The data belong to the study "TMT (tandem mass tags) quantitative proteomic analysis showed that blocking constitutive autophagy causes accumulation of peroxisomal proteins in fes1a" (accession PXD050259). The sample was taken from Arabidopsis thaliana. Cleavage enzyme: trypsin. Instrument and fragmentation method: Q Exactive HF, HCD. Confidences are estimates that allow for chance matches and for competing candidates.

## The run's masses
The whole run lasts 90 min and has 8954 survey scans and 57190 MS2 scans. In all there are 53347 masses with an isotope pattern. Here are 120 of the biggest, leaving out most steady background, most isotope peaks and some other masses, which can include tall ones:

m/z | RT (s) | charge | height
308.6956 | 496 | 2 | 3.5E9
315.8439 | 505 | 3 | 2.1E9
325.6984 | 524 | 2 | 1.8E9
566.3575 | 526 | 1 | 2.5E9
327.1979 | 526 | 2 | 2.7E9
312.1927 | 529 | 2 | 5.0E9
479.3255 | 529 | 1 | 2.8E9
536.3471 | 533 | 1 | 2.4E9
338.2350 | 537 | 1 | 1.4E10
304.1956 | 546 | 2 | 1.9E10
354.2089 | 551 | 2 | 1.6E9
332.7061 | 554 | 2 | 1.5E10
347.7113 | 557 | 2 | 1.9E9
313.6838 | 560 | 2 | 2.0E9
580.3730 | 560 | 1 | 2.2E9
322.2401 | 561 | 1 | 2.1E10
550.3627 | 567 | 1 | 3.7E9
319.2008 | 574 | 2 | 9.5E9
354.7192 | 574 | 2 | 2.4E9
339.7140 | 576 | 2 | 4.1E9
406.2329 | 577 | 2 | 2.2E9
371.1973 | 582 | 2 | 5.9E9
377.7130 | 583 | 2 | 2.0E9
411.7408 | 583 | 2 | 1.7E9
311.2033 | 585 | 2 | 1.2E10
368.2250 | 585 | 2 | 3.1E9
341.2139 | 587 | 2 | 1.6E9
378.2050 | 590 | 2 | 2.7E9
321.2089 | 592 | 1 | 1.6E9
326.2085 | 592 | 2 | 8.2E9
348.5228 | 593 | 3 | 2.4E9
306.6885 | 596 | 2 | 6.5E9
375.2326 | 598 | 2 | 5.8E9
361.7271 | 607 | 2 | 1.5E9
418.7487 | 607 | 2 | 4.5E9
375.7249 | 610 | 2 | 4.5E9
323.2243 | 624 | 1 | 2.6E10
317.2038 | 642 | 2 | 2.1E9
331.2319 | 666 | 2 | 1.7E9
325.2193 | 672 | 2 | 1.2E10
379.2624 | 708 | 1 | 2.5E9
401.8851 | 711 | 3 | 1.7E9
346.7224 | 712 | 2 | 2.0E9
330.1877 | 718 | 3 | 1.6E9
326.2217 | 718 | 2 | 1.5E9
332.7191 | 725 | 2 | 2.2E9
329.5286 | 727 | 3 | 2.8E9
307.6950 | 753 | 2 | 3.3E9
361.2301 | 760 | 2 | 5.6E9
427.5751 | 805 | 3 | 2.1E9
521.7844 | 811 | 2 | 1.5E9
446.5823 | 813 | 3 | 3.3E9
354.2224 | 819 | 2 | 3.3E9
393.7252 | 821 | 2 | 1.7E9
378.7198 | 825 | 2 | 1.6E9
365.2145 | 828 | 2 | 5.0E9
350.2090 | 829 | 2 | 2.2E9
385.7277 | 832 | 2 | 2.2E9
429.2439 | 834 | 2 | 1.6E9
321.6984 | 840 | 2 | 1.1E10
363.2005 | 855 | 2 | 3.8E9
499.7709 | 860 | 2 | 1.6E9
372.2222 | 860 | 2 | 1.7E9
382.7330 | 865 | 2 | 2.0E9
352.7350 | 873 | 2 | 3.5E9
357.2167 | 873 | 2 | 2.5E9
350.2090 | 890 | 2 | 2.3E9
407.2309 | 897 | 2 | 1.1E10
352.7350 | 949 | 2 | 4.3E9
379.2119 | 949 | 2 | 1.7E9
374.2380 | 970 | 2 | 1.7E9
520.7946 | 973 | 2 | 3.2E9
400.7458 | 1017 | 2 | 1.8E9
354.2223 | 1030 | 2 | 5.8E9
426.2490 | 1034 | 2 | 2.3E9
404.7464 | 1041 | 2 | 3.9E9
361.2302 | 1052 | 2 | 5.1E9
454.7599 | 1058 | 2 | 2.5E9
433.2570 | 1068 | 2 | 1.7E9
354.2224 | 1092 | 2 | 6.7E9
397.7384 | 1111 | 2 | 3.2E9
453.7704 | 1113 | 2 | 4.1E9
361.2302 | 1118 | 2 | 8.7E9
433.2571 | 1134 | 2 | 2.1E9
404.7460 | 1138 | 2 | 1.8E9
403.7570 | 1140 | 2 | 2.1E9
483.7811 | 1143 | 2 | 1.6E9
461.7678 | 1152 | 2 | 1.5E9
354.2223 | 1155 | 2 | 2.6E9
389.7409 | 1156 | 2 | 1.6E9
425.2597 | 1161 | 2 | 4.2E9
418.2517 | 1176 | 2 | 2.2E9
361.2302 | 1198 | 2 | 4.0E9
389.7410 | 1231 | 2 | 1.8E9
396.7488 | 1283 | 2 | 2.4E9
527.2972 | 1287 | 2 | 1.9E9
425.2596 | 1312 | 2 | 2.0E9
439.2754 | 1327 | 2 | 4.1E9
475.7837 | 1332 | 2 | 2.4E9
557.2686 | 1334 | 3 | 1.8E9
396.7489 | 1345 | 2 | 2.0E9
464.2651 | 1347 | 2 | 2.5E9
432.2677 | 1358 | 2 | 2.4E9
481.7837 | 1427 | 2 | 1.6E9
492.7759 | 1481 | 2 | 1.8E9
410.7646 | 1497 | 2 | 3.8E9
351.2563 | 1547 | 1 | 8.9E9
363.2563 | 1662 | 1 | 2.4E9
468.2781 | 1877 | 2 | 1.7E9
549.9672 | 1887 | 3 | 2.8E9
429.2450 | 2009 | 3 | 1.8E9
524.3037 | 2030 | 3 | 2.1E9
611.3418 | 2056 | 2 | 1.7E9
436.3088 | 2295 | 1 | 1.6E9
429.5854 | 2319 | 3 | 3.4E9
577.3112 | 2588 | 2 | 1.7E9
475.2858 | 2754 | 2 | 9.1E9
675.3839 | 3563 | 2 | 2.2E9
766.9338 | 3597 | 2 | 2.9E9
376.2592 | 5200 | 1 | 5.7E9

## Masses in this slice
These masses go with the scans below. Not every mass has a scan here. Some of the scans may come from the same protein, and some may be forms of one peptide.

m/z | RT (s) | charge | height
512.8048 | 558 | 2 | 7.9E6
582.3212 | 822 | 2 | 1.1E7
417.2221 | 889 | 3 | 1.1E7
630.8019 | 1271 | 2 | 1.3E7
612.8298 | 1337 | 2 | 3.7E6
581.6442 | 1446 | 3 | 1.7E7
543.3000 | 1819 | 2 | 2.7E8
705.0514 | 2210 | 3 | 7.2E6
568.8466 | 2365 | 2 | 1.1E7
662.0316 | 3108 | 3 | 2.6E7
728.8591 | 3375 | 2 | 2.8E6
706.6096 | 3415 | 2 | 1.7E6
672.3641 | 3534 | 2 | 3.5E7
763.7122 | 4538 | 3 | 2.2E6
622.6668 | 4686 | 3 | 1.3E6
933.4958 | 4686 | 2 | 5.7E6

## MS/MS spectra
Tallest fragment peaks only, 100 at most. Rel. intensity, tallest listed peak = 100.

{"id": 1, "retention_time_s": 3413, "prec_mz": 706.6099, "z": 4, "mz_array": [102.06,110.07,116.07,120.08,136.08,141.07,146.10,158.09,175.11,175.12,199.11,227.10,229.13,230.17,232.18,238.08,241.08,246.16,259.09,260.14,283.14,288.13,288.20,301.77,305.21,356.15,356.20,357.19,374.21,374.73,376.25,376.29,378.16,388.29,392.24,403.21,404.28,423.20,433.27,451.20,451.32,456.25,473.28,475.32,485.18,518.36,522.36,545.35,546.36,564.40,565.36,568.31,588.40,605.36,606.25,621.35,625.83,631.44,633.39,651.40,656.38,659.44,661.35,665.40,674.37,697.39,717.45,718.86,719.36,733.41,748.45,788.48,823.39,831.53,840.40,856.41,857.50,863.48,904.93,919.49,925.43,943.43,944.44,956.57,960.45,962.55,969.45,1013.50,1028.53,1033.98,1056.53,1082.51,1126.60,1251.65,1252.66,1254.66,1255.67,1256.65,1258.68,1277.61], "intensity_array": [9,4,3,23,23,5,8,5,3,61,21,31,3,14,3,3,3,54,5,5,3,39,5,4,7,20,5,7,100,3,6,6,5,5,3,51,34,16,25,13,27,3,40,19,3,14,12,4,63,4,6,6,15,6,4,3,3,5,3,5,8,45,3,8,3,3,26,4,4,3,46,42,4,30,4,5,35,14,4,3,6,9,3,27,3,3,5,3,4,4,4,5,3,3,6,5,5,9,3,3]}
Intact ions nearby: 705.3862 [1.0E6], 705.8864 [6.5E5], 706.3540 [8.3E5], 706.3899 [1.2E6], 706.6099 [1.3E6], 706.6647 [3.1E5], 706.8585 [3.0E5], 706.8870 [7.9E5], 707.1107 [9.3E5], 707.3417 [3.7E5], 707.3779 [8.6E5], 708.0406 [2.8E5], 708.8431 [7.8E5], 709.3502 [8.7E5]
Fragment assignments: y1 +R at 175.12; y3 +PM at 403.21; y7 2+ at 568.31; y8 2+ +D at 625.83; y9 2+ +A at 661.35; y10 2+ +D at 718.86; y12 2+ +NE at 840.40; y13 2+ +E at 904.93; y14 2+ +E at 969.45; y15 2+ +E at 1033.98; y16 2+ +P at 1082.51; b1 +(tmtpro)-A at 376.25; b2 +G at 433.27; b3 +L at 546.36; b4 +L at 659.44; y1-NH3 at 158.09; a3 at 518.36; a4 at 631.44; internal-PEE at 356.15; internal-GK(tmtpro)D at 605.36; internal-DQGK(tmtpro) at 733.41; imm. E at 102.06; whole tag at 305.21; y10 2+ isotope at 719.36
Ranking:
* (tmtpro)-AGLLPEEENEDADQGK(tmtpro)DPMR isolated at M+1, 99%
From: ABC transporter G family member 36 (ABCG36, Q9XIE2)

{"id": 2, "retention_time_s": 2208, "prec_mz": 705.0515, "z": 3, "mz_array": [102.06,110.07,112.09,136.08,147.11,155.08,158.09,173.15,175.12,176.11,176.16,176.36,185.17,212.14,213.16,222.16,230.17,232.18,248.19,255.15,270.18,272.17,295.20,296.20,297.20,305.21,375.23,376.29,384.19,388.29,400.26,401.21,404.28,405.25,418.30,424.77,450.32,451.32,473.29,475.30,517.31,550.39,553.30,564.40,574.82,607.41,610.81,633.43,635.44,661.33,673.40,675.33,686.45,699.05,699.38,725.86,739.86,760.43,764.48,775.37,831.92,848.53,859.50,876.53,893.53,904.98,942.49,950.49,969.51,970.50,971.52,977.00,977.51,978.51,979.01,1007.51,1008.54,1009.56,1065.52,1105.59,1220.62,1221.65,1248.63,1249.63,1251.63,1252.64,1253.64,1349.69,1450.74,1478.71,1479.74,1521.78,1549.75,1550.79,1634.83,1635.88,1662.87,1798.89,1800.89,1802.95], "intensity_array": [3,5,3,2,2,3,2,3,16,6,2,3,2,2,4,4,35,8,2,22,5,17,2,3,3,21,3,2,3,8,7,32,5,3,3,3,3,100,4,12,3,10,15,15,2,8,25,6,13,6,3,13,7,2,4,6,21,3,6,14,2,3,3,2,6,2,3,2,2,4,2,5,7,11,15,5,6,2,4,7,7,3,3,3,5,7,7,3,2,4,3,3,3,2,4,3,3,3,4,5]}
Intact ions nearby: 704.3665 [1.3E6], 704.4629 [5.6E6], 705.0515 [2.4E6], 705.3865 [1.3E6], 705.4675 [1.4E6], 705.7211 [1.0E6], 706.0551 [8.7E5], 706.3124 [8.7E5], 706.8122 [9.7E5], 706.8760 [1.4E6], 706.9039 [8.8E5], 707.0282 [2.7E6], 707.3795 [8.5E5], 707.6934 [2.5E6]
Fragment assignments: y1 +K(tmtpro) at 451.32; y2 +L at 564.40; y3 +A at 635.44; y4 +E at 764.48; y5 +E at 893.53; b5 at 876.53; b7 +ND at 1105.59; b7 2+ at 553.30; b8 +D at 1220.62; b8 2+ at 610.81; b9 2+ +E at 675.33; b10 +E at 1478.71; b10 2+ at 739.86; b11 +A at 1549.75; b11 2+ at 775.37; b12 2+ +L at 831.92; y12-H2O at 1634.83; b3-NH3 at 673.40; b4-NH3 at 760.43; b5-NH3 at 859.50; a5 at 848.53; prec-H2O 3+ at 699.05; prec-NH3 3+ at 699.38; imm. E at 102.06; imm. R-NH3 at 112.09; whole tag at 305.21
Ranking:
* (tmtpro)-RTQSVNDDEEALK(tmtpro), 99%
From: ABC transporter G family member 36 (ABCG36, Q9XIE2)

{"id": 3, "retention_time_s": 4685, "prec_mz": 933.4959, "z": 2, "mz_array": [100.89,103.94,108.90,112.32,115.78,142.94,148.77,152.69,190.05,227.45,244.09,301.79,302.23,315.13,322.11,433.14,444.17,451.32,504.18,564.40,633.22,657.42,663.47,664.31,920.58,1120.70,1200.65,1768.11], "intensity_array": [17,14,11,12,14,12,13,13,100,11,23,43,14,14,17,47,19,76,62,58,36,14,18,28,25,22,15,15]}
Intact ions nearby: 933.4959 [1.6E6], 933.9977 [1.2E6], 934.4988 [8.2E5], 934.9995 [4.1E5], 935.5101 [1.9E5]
Fragment assignments: y1 +K(tmtpro) at 451.32; y2 +L at 564.40; y3 +V at 663.47; y5 +EQ at 920.58; b1 +(ac)-M(ox) at 190.05; b3 +DQ at 433.14; b4 +A at 504.18; b5 +E at 633.22; internal-DQ at 244.09; internal-DQA at 315.13; internal-DQAE at 444.17
Ranking:
* (ac)-M(ox)DQAELSIEQVLK(tmtpro), 99%
From: V-type proton ATPase subunit H (VHA-H, Q9LX65)

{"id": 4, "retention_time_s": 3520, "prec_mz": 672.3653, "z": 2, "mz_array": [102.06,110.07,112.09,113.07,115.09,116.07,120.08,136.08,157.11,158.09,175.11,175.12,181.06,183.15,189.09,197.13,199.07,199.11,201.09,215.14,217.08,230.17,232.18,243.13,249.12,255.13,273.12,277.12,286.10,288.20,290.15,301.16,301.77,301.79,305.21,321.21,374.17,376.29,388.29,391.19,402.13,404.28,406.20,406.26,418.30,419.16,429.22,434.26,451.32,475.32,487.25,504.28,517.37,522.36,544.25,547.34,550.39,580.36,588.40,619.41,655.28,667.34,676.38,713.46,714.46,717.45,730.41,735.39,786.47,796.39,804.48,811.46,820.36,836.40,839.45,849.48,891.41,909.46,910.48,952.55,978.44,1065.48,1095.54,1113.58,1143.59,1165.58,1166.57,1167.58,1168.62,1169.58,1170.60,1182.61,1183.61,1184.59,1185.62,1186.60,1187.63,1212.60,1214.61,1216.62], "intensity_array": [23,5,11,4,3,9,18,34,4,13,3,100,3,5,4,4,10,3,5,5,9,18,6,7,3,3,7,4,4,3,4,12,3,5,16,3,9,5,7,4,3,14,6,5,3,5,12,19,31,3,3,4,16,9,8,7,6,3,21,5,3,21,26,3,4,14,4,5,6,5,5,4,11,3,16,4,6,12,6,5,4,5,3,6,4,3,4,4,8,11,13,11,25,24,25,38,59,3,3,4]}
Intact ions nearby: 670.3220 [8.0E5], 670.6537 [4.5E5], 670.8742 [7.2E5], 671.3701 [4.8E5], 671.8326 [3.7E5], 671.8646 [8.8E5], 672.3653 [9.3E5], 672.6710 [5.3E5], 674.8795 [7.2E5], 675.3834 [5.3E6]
Fragment assignments: y1 +R at 175.12; y2 +D at 290.15; y3 +T at 391.19; y4 +L at 504.28; y5 +Y at 667.34; y6 +E at 796.39; y7 +I at 909.46; b1 +(tmtpro)-E at 434.26; b2 +I at 547.34; b3 +E at 676.38; b4 +Y at 839.45; b7 +LTD at 1168.62; y1-H2O at 157.11; y1-NH3 at 158.09; y2-NH3 at 273.12; y3-NH3 at 374.17; y4-NH3 at 487.25; a1 at 406.26; a4 at 811.46; internal-IEY at 406.20; imm. E at 102.06; imm. R-NH3 at 112.09; imm. Y at 136.08; whole tag at 305.21
Ranking:
* (tmtpro)-EIEYLTDR isolated at M+1, 99%
From: Malate dehydrogenase 1, peroxisomal (PMDH1, O82399)

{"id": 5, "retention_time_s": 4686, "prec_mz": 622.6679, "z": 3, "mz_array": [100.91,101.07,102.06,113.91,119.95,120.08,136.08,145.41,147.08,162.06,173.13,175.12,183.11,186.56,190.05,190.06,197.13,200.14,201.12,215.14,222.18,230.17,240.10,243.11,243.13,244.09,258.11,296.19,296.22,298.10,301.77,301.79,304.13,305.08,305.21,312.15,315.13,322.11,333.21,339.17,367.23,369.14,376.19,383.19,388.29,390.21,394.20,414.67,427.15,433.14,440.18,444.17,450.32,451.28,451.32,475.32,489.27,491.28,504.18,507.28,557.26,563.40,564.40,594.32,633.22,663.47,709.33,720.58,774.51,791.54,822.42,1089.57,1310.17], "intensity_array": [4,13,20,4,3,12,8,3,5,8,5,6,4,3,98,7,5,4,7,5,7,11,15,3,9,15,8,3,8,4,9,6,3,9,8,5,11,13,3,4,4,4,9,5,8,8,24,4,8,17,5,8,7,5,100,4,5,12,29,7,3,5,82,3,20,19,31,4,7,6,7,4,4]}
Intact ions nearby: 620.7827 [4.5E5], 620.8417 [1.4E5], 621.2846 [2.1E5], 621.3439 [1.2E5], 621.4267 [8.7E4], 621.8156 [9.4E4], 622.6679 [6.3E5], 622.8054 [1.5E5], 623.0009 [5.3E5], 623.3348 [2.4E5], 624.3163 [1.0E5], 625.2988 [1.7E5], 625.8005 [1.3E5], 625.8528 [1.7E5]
Same neutral mass as scan 3, at another charge and at about the same time. Shared peaks include scan 3's b1, b3, b4, b5, y1, y2 and y3.
Fragment assignments: y1 +K(tmtpro) at 451.32; y2 +L at 564.40; y3 +V at 663.47; y4 +Q at 791.54; b1 +(ac)-M(ox) at 190.05; b2 +D at 305.08; b3 +Q at 433.14; b4 +A at 504.18; b5 +E at 633.22; y4-NH3 at 774.51; b3-CH4SO at 369.14; b4-CH4SO at 440.18; a1 at 162.06; internal-LS-CO at 173.13; internal-LS-H2O at 183.11; internal-LS at 201.12; internal-EL-CO at 215.14; internal-EQ-H2O at 240.10; internal-EL at 243.13; internal-DQ at 244.09; internal-EQ at 258.11; internal-DQA at 315.13; internal-DQAE at 444.17; imm. Q at 101.07; imm. E at 102.06; whole tag at 305.21
Ranking:
* (ac)-M(ox)DQAELSIEQVLK(tmtpro), 99%
From: V-type proton ATPase subunit H (VHA-H, Q9LX65)

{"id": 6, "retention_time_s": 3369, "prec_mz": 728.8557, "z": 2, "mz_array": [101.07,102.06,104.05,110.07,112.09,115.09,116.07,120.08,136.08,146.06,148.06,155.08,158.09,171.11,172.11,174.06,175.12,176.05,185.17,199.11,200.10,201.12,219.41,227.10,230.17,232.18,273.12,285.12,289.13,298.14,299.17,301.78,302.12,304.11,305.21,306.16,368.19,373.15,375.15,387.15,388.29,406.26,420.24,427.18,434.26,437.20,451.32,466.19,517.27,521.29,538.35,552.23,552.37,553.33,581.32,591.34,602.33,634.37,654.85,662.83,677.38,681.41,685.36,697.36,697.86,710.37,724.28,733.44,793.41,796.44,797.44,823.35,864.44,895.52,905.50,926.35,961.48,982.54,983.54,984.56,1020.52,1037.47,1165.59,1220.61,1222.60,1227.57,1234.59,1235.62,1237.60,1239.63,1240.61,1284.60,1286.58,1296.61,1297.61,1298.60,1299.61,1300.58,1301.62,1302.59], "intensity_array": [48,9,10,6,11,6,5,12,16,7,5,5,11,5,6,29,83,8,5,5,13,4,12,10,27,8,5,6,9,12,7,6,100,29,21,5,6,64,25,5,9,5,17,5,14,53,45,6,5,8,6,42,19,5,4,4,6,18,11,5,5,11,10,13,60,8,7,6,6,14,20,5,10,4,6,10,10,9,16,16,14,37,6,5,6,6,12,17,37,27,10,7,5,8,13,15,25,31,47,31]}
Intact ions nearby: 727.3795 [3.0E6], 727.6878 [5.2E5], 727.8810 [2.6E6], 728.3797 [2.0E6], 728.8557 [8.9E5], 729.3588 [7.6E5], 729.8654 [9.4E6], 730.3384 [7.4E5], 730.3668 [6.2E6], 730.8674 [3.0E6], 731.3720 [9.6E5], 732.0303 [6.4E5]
Fragment assignments: y1 +R at 175.12; y2 +M at 306.16; y3 +M at 437.20; y4 +D at 552.23; y6 +GD at 724.28; y7 +V at 823.35; y9 +TI at 1037.47; b1 +(tmtpro)-D at 420.24; b2 +T at 521.29; b3 +I at 634.37; b4 +V at 733.44; b6 +GD at 905.50; b7 +D at 1020.52; y1-NH3 at 158.09; y2-NH3 at 289.13; internal-VGDD at 387.15; imm. M at 104.05; imm. R-NH3 at 112.09; whole tag at 305.21
Ranking:
* (tmtpro)-DTIVGDDMMR, 99%
From: ABC transporter G family member 36 (ABCG36, Q9XIE2) (or a close relative)

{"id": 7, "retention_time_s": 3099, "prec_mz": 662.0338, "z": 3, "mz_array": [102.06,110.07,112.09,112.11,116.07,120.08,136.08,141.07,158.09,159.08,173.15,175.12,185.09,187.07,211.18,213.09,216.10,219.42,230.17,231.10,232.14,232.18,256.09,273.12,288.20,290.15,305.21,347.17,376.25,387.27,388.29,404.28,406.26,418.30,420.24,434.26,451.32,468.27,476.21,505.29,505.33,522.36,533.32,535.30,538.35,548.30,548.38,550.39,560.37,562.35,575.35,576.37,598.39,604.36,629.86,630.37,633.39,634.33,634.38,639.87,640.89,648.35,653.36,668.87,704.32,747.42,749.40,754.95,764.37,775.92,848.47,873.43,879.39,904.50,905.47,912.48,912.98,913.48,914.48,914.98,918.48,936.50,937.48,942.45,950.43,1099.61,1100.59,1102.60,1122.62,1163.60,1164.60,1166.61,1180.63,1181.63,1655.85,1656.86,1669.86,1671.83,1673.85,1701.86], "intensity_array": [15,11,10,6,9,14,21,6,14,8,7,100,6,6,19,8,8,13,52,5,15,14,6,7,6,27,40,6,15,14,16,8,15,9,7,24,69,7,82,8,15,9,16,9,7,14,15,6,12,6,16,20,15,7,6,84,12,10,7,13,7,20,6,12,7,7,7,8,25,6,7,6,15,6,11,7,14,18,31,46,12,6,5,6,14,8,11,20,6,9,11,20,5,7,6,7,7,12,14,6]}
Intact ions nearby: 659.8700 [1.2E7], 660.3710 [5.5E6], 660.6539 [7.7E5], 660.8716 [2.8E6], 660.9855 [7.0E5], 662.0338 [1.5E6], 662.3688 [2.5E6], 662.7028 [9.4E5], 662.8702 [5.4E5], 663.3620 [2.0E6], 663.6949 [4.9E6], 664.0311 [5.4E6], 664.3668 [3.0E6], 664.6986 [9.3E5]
Fragment assignments: y1 +R at 175.12; y2 +D at 290.15; y4 +GE at 476.21; y6 +LD at 704.32; y9 2+ +VTK(tmtpro) at 668.87; y11 2+ +VD at 775.92; b1 +(tmtpro)-E at 434.26; b2 +V at 533.32; b3 +D at 648.35; b4 +V at 747.42; b5 +T at 848.47; b6 2+ +K(tmtpro) at 640.89; b8 2+ +LD at 754.95; y1-NH3 at 158.09; y2-NH3 at 273.12; a1 at 406.26; a2 at 505.33; imm. E at 102.06; imm. R-NH3 at 112.09; whole tag at 305.21
Ranking:
* (tmtpro)-EVDVTK(tmtpro)LDGEDR, 99%
From: ABC transporter G family member 36 (ABCG36, Q9XIE2)
Probable second peptide in the scan: (tmtpro)-DLTDSTVLR [z=2] - y2 at 288.20; y3 at 387.27; y5 at 575.35; b4 at 749.40; b6 at 937.48

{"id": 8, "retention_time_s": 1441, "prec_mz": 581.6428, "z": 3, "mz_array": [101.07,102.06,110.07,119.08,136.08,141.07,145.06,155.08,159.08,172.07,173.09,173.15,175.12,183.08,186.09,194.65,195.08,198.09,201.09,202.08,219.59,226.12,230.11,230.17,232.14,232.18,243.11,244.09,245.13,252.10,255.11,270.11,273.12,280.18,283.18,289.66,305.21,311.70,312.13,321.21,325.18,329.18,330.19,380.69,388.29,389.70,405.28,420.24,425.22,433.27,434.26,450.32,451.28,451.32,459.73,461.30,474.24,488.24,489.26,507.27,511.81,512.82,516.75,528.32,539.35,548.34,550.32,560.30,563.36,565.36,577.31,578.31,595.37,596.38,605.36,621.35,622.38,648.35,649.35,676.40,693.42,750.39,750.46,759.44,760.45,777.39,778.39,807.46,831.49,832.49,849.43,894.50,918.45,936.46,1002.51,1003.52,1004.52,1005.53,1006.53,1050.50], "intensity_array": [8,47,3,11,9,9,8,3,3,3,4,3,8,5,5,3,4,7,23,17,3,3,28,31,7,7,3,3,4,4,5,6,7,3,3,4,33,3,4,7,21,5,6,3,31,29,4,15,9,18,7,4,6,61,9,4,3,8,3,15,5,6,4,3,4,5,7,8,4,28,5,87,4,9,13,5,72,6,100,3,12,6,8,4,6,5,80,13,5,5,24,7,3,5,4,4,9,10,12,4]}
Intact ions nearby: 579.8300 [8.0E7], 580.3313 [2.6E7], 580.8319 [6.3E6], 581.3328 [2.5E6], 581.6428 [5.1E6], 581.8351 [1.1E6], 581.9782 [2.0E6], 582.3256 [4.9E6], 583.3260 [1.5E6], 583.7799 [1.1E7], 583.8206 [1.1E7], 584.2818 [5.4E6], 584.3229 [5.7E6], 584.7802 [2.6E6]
Fragment assignments: y1 +K(tmtpro) at 451.32; y2 +N at 565.36; y2 2+ at 283.18; y3 +G at 622.38; y3 2+ at 311.70; y4 +A at 693.42; y6 +GG at 807.46; y7 +S at 894.50; b1 +(tmtpro)-D at 420.24; b2 +S at 507.27; b3 +A at 578.31; b4 +A at 649.35; b5 +E at 778.39; b6 +A at 849.43; b7 +S at 936.46; b9 +GG at 1050.50; y2-NH3 at 548.34; y3-NH3 at 605.36; y4-NH3 at 676.40; b2-H2O at 489.26; b3-H2O at 560.30; b7-H2O at 918.45; a3 at 550.32; a5 at 750.39; internal-SA-H2O at 141.07; internal-SG at 145.06; internal-SA at 159.08; internal-GN at 172.07; internal-AE-CO at 173.09; internal-AE-H2O at 183.08; internal-GGA at 186.09; internal-AE at 201.09; internal-SGG at 202.08; internal-SAA at 230.11; internal-AGN at 243.11; internal-ASGG at 273.12; imm. E at 102.06; whole tag at 305.21
Ranking:
* (tmtpro)-DSAAEASGGAGNK(tmtpro), 99%
From: ABC transporter G family member 36 (ABCG36, Q9XIE2)

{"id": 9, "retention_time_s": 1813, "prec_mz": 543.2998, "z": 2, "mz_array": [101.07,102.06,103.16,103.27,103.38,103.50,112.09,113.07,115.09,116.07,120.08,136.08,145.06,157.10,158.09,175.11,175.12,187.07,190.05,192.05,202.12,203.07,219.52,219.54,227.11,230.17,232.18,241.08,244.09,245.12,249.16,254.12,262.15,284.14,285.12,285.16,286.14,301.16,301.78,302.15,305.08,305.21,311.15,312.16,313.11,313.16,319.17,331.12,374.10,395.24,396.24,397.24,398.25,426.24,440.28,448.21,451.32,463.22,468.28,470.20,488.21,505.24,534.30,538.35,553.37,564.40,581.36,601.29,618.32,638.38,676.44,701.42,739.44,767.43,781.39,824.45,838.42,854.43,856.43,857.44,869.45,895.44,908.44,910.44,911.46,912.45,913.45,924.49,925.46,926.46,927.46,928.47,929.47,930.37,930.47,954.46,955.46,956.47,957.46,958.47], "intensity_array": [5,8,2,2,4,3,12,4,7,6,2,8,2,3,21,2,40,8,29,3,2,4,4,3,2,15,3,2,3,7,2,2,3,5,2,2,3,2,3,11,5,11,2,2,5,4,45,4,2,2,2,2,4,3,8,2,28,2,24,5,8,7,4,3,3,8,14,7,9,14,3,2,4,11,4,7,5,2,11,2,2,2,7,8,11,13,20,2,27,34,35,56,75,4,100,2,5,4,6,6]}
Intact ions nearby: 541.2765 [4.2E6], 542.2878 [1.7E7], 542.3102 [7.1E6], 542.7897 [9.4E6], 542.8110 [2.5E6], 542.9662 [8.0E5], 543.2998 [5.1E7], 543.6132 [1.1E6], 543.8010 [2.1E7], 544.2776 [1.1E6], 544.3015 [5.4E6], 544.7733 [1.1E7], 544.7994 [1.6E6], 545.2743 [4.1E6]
Fragment assignments: y1 +R at 175.12; y2 +S at 262.15; y3 +G at 319.17; y4 +E at 448.21; y5 +G at 505.24; y6 +I at 618.32; b1 +(tmtpro)-Y at 468.28; b2 +I at 581.36; b3 +G at 638.38; b4 +E at 767.43; b5 +G at 824.45; y1-NH3 at 158.09; y2-NH3 at 245.12; y3-H2O at 301.16; y3-NH3 at 302.15; y5-NH3 at 488.21; y6-NH3 at 601.29; a1 at 440.28; a2 at 553.37; a4 at 739.44; prec-H2O 2+ at 534.30; internal-GEG at 244.09; internal-GEGS at 331.12; imm. E at 102.06; imm. R-NH3 at 112.09; imm. Y at 136.08; whole tag at 305.21
Ranking:
* (tmtpro)-YIGEGSR, 99%
From: hypothetical protein (AT9943_LOCUS19623, A0A7G2FBV7) (or a close relative)

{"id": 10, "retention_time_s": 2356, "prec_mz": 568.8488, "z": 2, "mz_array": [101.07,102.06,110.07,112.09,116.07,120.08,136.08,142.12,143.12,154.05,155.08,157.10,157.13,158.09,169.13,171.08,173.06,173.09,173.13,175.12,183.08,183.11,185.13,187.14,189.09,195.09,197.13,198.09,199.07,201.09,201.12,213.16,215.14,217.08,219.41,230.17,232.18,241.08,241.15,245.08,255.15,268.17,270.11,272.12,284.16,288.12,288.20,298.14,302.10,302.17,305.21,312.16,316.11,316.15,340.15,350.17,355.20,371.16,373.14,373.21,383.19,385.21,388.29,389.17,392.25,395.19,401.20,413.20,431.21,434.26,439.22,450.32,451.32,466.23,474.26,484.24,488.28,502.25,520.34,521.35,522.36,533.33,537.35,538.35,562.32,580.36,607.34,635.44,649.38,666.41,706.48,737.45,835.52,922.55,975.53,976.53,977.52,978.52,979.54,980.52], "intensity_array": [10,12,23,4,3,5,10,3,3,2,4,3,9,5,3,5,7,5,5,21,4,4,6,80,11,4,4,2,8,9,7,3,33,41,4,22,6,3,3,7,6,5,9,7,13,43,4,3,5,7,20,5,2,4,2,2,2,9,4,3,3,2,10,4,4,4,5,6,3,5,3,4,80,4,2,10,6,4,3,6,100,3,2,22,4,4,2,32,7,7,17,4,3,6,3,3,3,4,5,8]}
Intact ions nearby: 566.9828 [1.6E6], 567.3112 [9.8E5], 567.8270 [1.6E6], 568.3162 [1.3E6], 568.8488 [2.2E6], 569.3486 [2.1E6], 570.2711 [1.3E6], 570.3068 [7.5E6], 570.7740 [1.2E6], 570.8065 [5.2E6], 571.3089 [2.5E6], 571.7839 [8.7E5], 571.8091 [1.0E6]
Fragment assignments: y1 +K(tmtpro) at 451.32; y2 +A at 522.36; y3 +I at 635.44; y4 +A at 706.48; y5 +E at 835.52; y6 +S at 922.55; b2 +TL at 215.14; b3 +S at 302.17; b4 +E at 431.21; b5 +A at 502.25; b2-H2O at 197.13; b3-H2O at 284.16; b4-H2O at 413.20; b5-H2O at 484.24; a2 at 187.14; a5 at 474.26; internal-AI-CO at 157.13; internal-EA-CO at 173.09; internal-LS-CO at 173.13; internal-EA-H2O at 183.08; internal-LS-H2O at 183.11; internal-AI at 185.13; internal-SE-CO at 189.09; internal-SE-H2O at 199.07; internal-EA at 201.09; internal-LS at 201.12; internal-SE at 217.08; internal-SEA-H2O at 270.11; internal-SEA at 288.12; internal-EAIA at 385.21; internal-LSEA at 401.20; imm. E at 102.06; whole tag at 305.21
Ranking:
* TLSEAIAK(tmtpro), 99%
From: Malate dehydrogenase 1, peroxisomal (PMDH1, O82399)

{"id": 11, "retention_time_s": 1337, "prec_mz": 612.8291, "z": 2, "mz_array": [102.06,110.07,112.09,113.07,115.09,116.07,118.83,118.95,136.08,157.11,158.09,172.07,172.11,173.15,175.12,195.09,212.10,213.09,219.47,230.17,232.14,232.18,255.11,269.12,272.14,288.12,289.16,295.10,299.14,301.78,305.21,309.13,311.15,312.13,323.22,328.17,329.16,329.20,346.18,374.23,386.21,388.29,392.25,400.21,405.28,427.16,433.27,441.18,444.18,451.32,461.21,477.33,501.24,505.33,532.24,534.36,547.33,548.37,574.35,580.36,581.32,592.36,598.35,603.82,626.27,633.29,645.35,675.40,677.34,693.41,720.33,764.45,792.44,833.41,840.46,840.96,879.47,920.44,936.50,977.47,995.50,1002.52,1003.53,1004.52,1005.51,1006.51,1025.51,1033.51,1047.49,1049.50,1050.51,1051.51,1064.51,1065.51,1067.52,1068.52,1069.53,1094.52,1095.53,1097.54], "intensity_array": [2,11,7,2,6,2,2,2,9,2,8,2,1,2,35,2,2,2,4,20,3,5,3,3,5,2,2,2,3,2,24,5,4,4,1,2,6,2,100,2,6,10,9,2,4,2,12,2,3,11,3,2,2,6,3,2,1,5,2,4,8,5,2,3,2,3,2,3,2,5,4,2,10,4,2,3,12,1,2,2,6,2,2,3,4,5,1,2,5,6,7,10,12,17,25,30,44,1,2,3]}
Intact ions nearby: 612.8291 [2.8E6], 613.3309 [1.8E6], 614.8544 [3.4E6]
Fragment assignments: y1 +R at 175.12; y2 +N at 289.16; y3 +G at 346.18; y4 +D at 461.21; y5 +A at 532.24; y6 +T at 633.29; y7 +S at 720.33; y8 +L at 833.41; b1 +(tmtpro)-S at 392.25; b2 +L at 505.33; b3 +S at 592.36; b4 +T at 693.41; b5 +A at 764.45; b6 +D at 879.47; b7 +G at 936.50; y1-H2O at 157.11; y1-NH3 at 158.09; y2-NH3 at 272.14; y3-H2O at 328.17; y3-NH3 at 329.16; y4-NH3 at 444.18; b3-H2O at 574.35; b4-H2O at 675.40; b8-NH3 at 1033.51; a2 at 477.33; prec-H2O 2+ at 603.82; internal-TAD at 288.12; imm. R-NH3 at 112.09; whole tag at 305.21
Ranking:
* (tmtpro)-SLSTADGNR, 99%
From: ABC transporter G family member 36 (ABCG36, Q9XIE2)

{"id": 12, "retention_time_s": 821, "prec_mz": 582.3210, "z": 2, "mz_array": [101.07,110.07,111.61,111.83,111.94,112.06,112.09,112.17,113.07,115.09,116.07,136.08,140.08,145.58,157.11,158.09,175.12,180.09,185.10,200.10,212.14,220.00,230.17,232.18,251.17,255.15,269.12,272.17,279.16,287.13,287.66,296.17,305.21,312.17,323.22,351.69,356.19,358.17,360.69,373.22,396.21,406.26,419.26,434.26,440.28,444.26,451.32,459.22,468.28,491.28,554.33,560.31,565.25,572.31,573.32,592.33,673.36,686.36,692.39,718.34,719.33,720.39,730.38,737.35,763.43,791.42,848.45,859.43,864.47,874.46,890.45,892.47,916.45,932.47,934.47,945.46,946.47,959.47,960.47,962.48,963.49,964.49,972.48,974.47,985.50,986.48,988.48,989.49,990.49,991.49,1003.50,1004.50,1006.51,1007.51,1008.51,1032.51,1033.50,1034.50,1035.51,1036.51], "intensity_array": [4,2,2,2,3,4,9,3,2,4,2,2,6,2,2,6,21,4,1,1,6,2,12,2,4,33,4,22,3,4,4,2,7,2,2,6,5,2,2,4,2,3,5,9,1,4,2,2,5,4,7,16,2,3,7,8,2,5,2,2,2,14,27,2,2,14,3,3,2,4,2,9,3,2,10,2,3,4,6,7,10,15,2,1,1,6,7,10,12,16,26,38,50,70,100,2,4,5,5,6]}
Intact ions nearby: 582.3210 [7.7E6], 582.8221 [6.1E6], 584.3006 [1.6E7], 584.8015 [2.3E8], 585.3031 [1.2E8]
Fragment assignments: y1 +R at 175.12; y2 +P at 272.17; y3 +T at 373.22; y4 +A at 444.26; y5 +Q at 572.31; y6 +T at 673.36; y7 +G at 730.38; b1 +(tmtpro)-E at 434.26; b2 +G at 491.28; b3 +T at 592.33; b4 +Q at 720.39; b5 +A at 791.42; b6 +T at 892.47; y1-H2O at 157.11; y1-NH3 at 158.09; y2-NH3 at 255.15; y3-NH3 at 356.19; b6-H2O at 874.46; a1 at 406.26; a4 at 692.39; a5 at 763.43; a6 at 864.47; prec-H2O 2+ at 573.32; internal-GTQ-H2O at 269.12; internal-GTQ at 287.13; internal-GTQA at 358.17; imm. Q at 101.07; imm. R-NH3 at 112.09; whole tag at 305.21
Ranking:
* (tmtpro)-EGTQATPR, 99%
From: Large ribosomal subunit protein eL37z (RPL37A, Q8LFH7)

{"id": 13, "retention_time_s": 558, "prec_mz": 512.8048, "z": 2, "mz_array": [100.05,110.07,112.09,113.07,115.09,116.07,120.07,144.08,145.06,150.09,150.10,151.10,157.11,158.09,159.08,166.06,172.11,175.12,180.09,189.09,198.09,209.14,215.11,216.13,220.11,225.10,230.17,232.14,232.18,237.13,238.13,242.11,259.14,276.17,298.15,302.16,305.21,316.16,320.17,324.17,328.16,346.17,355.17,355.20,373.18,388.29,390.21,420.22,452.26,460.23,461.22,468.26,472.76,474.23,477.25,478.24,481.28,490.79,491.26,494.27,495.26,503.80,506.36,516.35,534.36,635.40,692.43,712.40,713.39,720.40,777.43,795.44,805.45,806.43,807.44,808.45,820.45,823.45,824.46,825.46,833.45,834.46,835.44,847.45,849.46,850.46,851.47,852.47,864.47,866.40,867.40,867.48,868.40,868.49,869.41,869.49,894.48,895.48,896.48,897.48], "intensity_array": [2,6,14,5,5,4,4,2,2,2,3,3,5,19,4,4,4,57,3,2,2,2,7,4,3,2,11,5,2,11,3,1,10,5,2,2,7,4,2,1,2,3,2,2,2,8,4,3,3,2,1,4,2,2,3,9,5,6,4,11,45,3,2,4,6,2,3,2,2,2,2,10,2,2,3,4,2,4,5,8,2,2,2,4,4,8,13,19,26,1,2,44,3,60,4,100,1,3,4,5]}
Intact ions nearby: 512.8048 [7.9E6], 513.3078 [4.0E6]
Fragment assignments: y1 +R at 175.12; y2 +G at 232.14; y4 +GT at 390.21; y5 +T at 491.26; b2 +(tmtpro)-KT at 534.36; b3 +T at 635.40; b4 +G at 692.43; y1-H2O at 157.11; y1-NH3 at 158.09; y2-NH3 at 215.11; y3-NH3 at 316.16; y4-NH3 at 373.18; y5-NH3 at 474.23; b2-H2O at 516.35; a2 at 506.36; prec-H2O 2+ at 503.80; imm. R-NH3 at 112.09; whole tag at 305.21
Ranking:
* (tmtpro)-KTTGTGR, 40%
* K(tmtpro)TTGTGR, 30%
* other, 30%
The fragments leave the site open.
From: Large ribosomal subunit protein eL37z (RPL37A, Q8LFH7) (or a close relative), if the peptide is right

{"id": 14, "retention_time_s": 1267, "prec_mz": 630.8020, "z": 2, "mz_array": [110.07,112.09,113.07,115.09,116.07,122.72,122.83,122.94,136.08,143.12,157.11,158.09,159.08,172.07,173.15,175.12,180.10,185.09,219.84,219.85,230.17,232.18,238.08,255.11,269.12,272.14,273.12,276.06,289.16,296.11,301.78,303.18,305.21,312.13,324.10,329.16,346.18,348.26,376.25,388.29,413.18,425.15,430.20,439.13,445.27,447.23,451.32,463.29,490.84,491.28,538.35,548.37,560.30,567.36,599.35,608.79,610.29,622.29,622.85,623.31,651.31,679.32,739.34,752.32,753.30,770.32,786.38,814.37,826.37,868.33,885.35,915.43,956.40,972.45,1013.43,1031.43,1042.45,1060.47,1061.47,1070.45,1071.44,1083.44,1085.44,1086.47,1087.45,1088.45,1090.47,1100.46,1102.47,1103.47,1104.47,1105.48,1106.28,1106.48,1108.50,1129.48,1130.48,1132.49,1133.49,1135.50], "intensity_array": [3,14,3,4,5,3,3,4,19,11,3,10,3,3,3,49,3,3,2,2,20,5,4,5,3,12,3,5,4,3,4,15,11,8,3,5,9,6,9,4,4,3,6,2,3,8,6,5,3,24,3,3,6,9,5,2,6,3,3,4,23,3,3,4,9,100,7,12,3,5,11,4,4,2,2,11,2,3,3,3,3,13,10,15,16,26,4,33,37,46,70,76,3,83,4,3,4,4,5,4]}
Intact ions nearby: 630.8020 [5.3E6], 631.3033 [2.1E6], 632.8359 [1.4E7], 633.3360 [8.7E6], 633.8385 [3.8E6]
Fragment assignments: y1 +R at 175.12; y2 +N at 289.16; y3 +G at 346.18; y4 +T at 447.23; y5 +Y at 610.29; y6 +C(cam) at 770.32; y7 +D at 885.35; b1 +(tmtpro)-A at 376.25; b2 +D at 491.28; b3 +C(cam) at 651.31; b4 +Y at 814.37; b5 +T at 915.43; y1-H2O at 157.11; y1-NH3 at 158.09; y2-NH3 at 272.14; y3-NH3 at 329.16; y4-NH3 at 430.20; y6-H2O at 752.32; y6-NH3 at 753.30; y7-NH3 at 868.33; a1 at 348.26; a2 at 463.29; a3 at 623.31; a4 at 786.38; prec-NH3 2+ at 622.29; internal-TGN-H2O at 255.11; internal-TGN at 273.12; internal-C(cam)YT at 425.15; internal-DC(cam)Y at 439.13; imm. R-NH3 at 112.09; imm. Y at 136.08; whole tag at 305.21
Ranking:
* (tmtpro)-ADC(cam)YTGNR, 99%
From: ABC transporter G family member 36 (ABCG36, Q9XIE2)

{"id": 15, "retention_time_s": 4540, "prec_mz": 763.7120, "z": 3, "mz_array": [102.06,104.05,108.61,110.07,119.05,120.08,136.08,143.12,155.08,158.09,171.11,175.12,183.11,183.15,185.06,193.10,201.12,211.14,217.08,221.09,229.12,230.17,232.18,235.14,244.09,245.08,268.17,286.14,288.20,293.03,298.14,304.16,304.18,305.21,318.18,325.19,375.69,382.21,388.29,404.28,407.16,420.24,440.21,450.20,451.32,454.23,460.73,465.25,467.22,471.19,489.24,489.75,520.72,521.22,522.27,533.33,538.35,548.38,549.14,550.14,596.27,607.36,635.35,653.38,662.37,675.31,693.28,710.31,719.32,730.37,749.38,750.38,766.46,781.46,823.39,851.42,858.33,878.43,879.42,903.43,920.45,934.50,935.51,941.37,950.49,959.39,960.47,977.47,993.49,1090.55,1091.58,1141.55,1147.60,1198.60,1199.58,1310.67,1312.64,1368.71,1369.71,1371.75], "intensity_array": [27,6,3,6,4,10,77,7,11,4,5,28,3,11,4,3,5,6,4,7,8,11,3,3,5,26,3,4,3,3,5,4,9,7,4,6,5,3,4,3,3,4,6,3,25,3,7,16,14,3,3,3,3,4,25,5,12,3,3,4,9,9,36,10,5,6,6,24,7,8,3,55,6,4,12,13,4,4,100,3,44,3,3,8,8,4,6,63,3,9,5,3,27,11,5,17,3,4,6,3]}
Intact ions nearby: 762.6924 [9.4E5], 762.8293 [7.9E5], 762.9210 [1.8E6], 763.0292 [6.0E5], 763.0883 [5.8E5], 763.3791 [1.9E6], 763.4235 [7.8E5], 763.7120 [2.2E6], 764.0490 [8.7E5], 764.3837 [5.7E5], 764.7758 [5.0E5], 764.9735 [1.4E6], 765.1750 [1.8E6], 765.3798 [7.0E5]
Fragment assignments: y1 +R at 175.12; y2 +E at 304.16; y3 +Y at 467.22; y4 +E at 596.27; y5 +N at 710.31; y6 +L at 823.39; y7 +P at 920.45; y7 2+ at 460.73; y8 +G at 977.47; y8 2+ at 489.24; y9 +L at 1090.55; b1 +(tmtpro)-C(cam) at 465.25; b2 +G at 522.27; b3 +I at 635.35; b4 +D at 750.38; b5 +E at 879.42; b7 +VY at 1141.55; y1-NH3 at 158.09; y3-NH3 at 450.20; y5-NH3 at 693.28; b6-H2O at 960.47; a3 at 607.36; a5 at 851.42; internal-GI-CO at 143.12; internal-GP at 155.08; internal-GI at 171.11; internal-PL-CO at 183.15; internal-YG-CO at 193.10; internal-ID-CO at 201.12; internal-PL at 211.14; internal-DE-CO at 217.08; internal-YG at 221.09; internal-ID at 229.12; internal-NE at 244.09; internal-DE at 245.08; internal-LGP at 268.17; internal-GID at 286.14; internal-PLN at 325.19; internal-GPLN at 382.21; internal-NEY at 407.16; internal-PLNE at 454.23; imm. E at 102.06; imm. Y at 136.08; whole tag at 305.21
Ranking:
* (tmtpro)-C(cam)GIDEVYGLGPLNEYER isolated at M+1, 99%
From: Malate dehydrogenase 1, peroxisomal (PMDH1, O82399)

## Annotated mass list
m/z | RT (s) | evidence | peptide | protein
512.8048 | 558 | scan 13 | (tmtpro)-KTTGTGR (only a guess) | RPL37A (or a close relative), if the peptide is right
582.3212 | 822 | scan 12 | (tmtpro)-EGTQATPR | RPL37A
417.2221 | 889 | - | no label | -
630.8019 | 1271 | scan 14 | (tmtpro)-ADC(cam)YTGNR | ABCG36
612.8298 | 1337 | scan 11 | (tmtpro)-SLSTADGNR | ABCG36
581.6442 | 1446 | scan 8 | (tmtpro)-DSAAEASGGAGNK(tmtpro) | ABCG36
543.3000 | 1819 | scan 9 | (tmtpro)-YIGEGSR | hypothetical protein (A0A7G2FBV7) (or a close relative)
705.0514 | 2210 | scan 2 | (tmtpro)-RTQSVNDDEEALK(tmtpro) | ABCG36
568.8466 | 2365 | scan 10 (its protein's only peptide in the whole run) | TLSEAIAK(tmtpro) | PMDH1 (rests on one peptide)
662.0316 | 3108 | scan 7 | (tmtpro)-EVDVTK(tmtpro)LDGEDR | ABCG36
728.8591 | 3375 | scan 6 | (tmtpro)-DTIVGDDMMR | ABCG36 (or a close relative)
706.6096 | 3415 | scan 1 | (tmtpro)-AGLLPEEENEDADQGK(tmtpro)DPMR isolated at M+1 | ABCG36
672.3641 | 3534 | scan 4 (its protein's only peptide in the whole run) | (tmtpro)-EIEYLTDR isolated at M+1 | PMDH1 (rests on one peptide)
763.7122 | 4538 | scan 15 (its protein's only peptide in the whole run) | (tmtpro)-C(cam)GIDEVYGLGPLNEYER isolated at M+1 | PMDH1 (rests on one peptide)
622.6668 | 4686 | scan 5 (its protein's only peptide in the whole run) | (ac)-M(ox)DQAELSIEQVLK(tmtpro) | VHA-H (rests on one peptide)
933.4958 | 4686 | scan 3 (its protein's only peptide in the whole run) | (ac)-M(ox)DQAELSIEQVLK(tmtpro) | VHA-H (rests on one peptide)

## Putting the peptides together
- Scans 1, 2, 6, 7, 8, 11 and 14: 7 peptides of ABC transporter G family member 36 (ABCG36, Q9XIE2). These scans cover residues 42-54, 89-100, 147-154, 332-341, 802-821, 823-831 and 843-855 of its 1469 residues. 1 of the peptides could also come from a close relative.
- Scans 4, 10 and 15: 3 peptides of Malate dehydrogenase 1, peroxisomal (PMDH1, O82399). These scans cover residues 141-148, 240-247 and 315-331 of its 354 residues.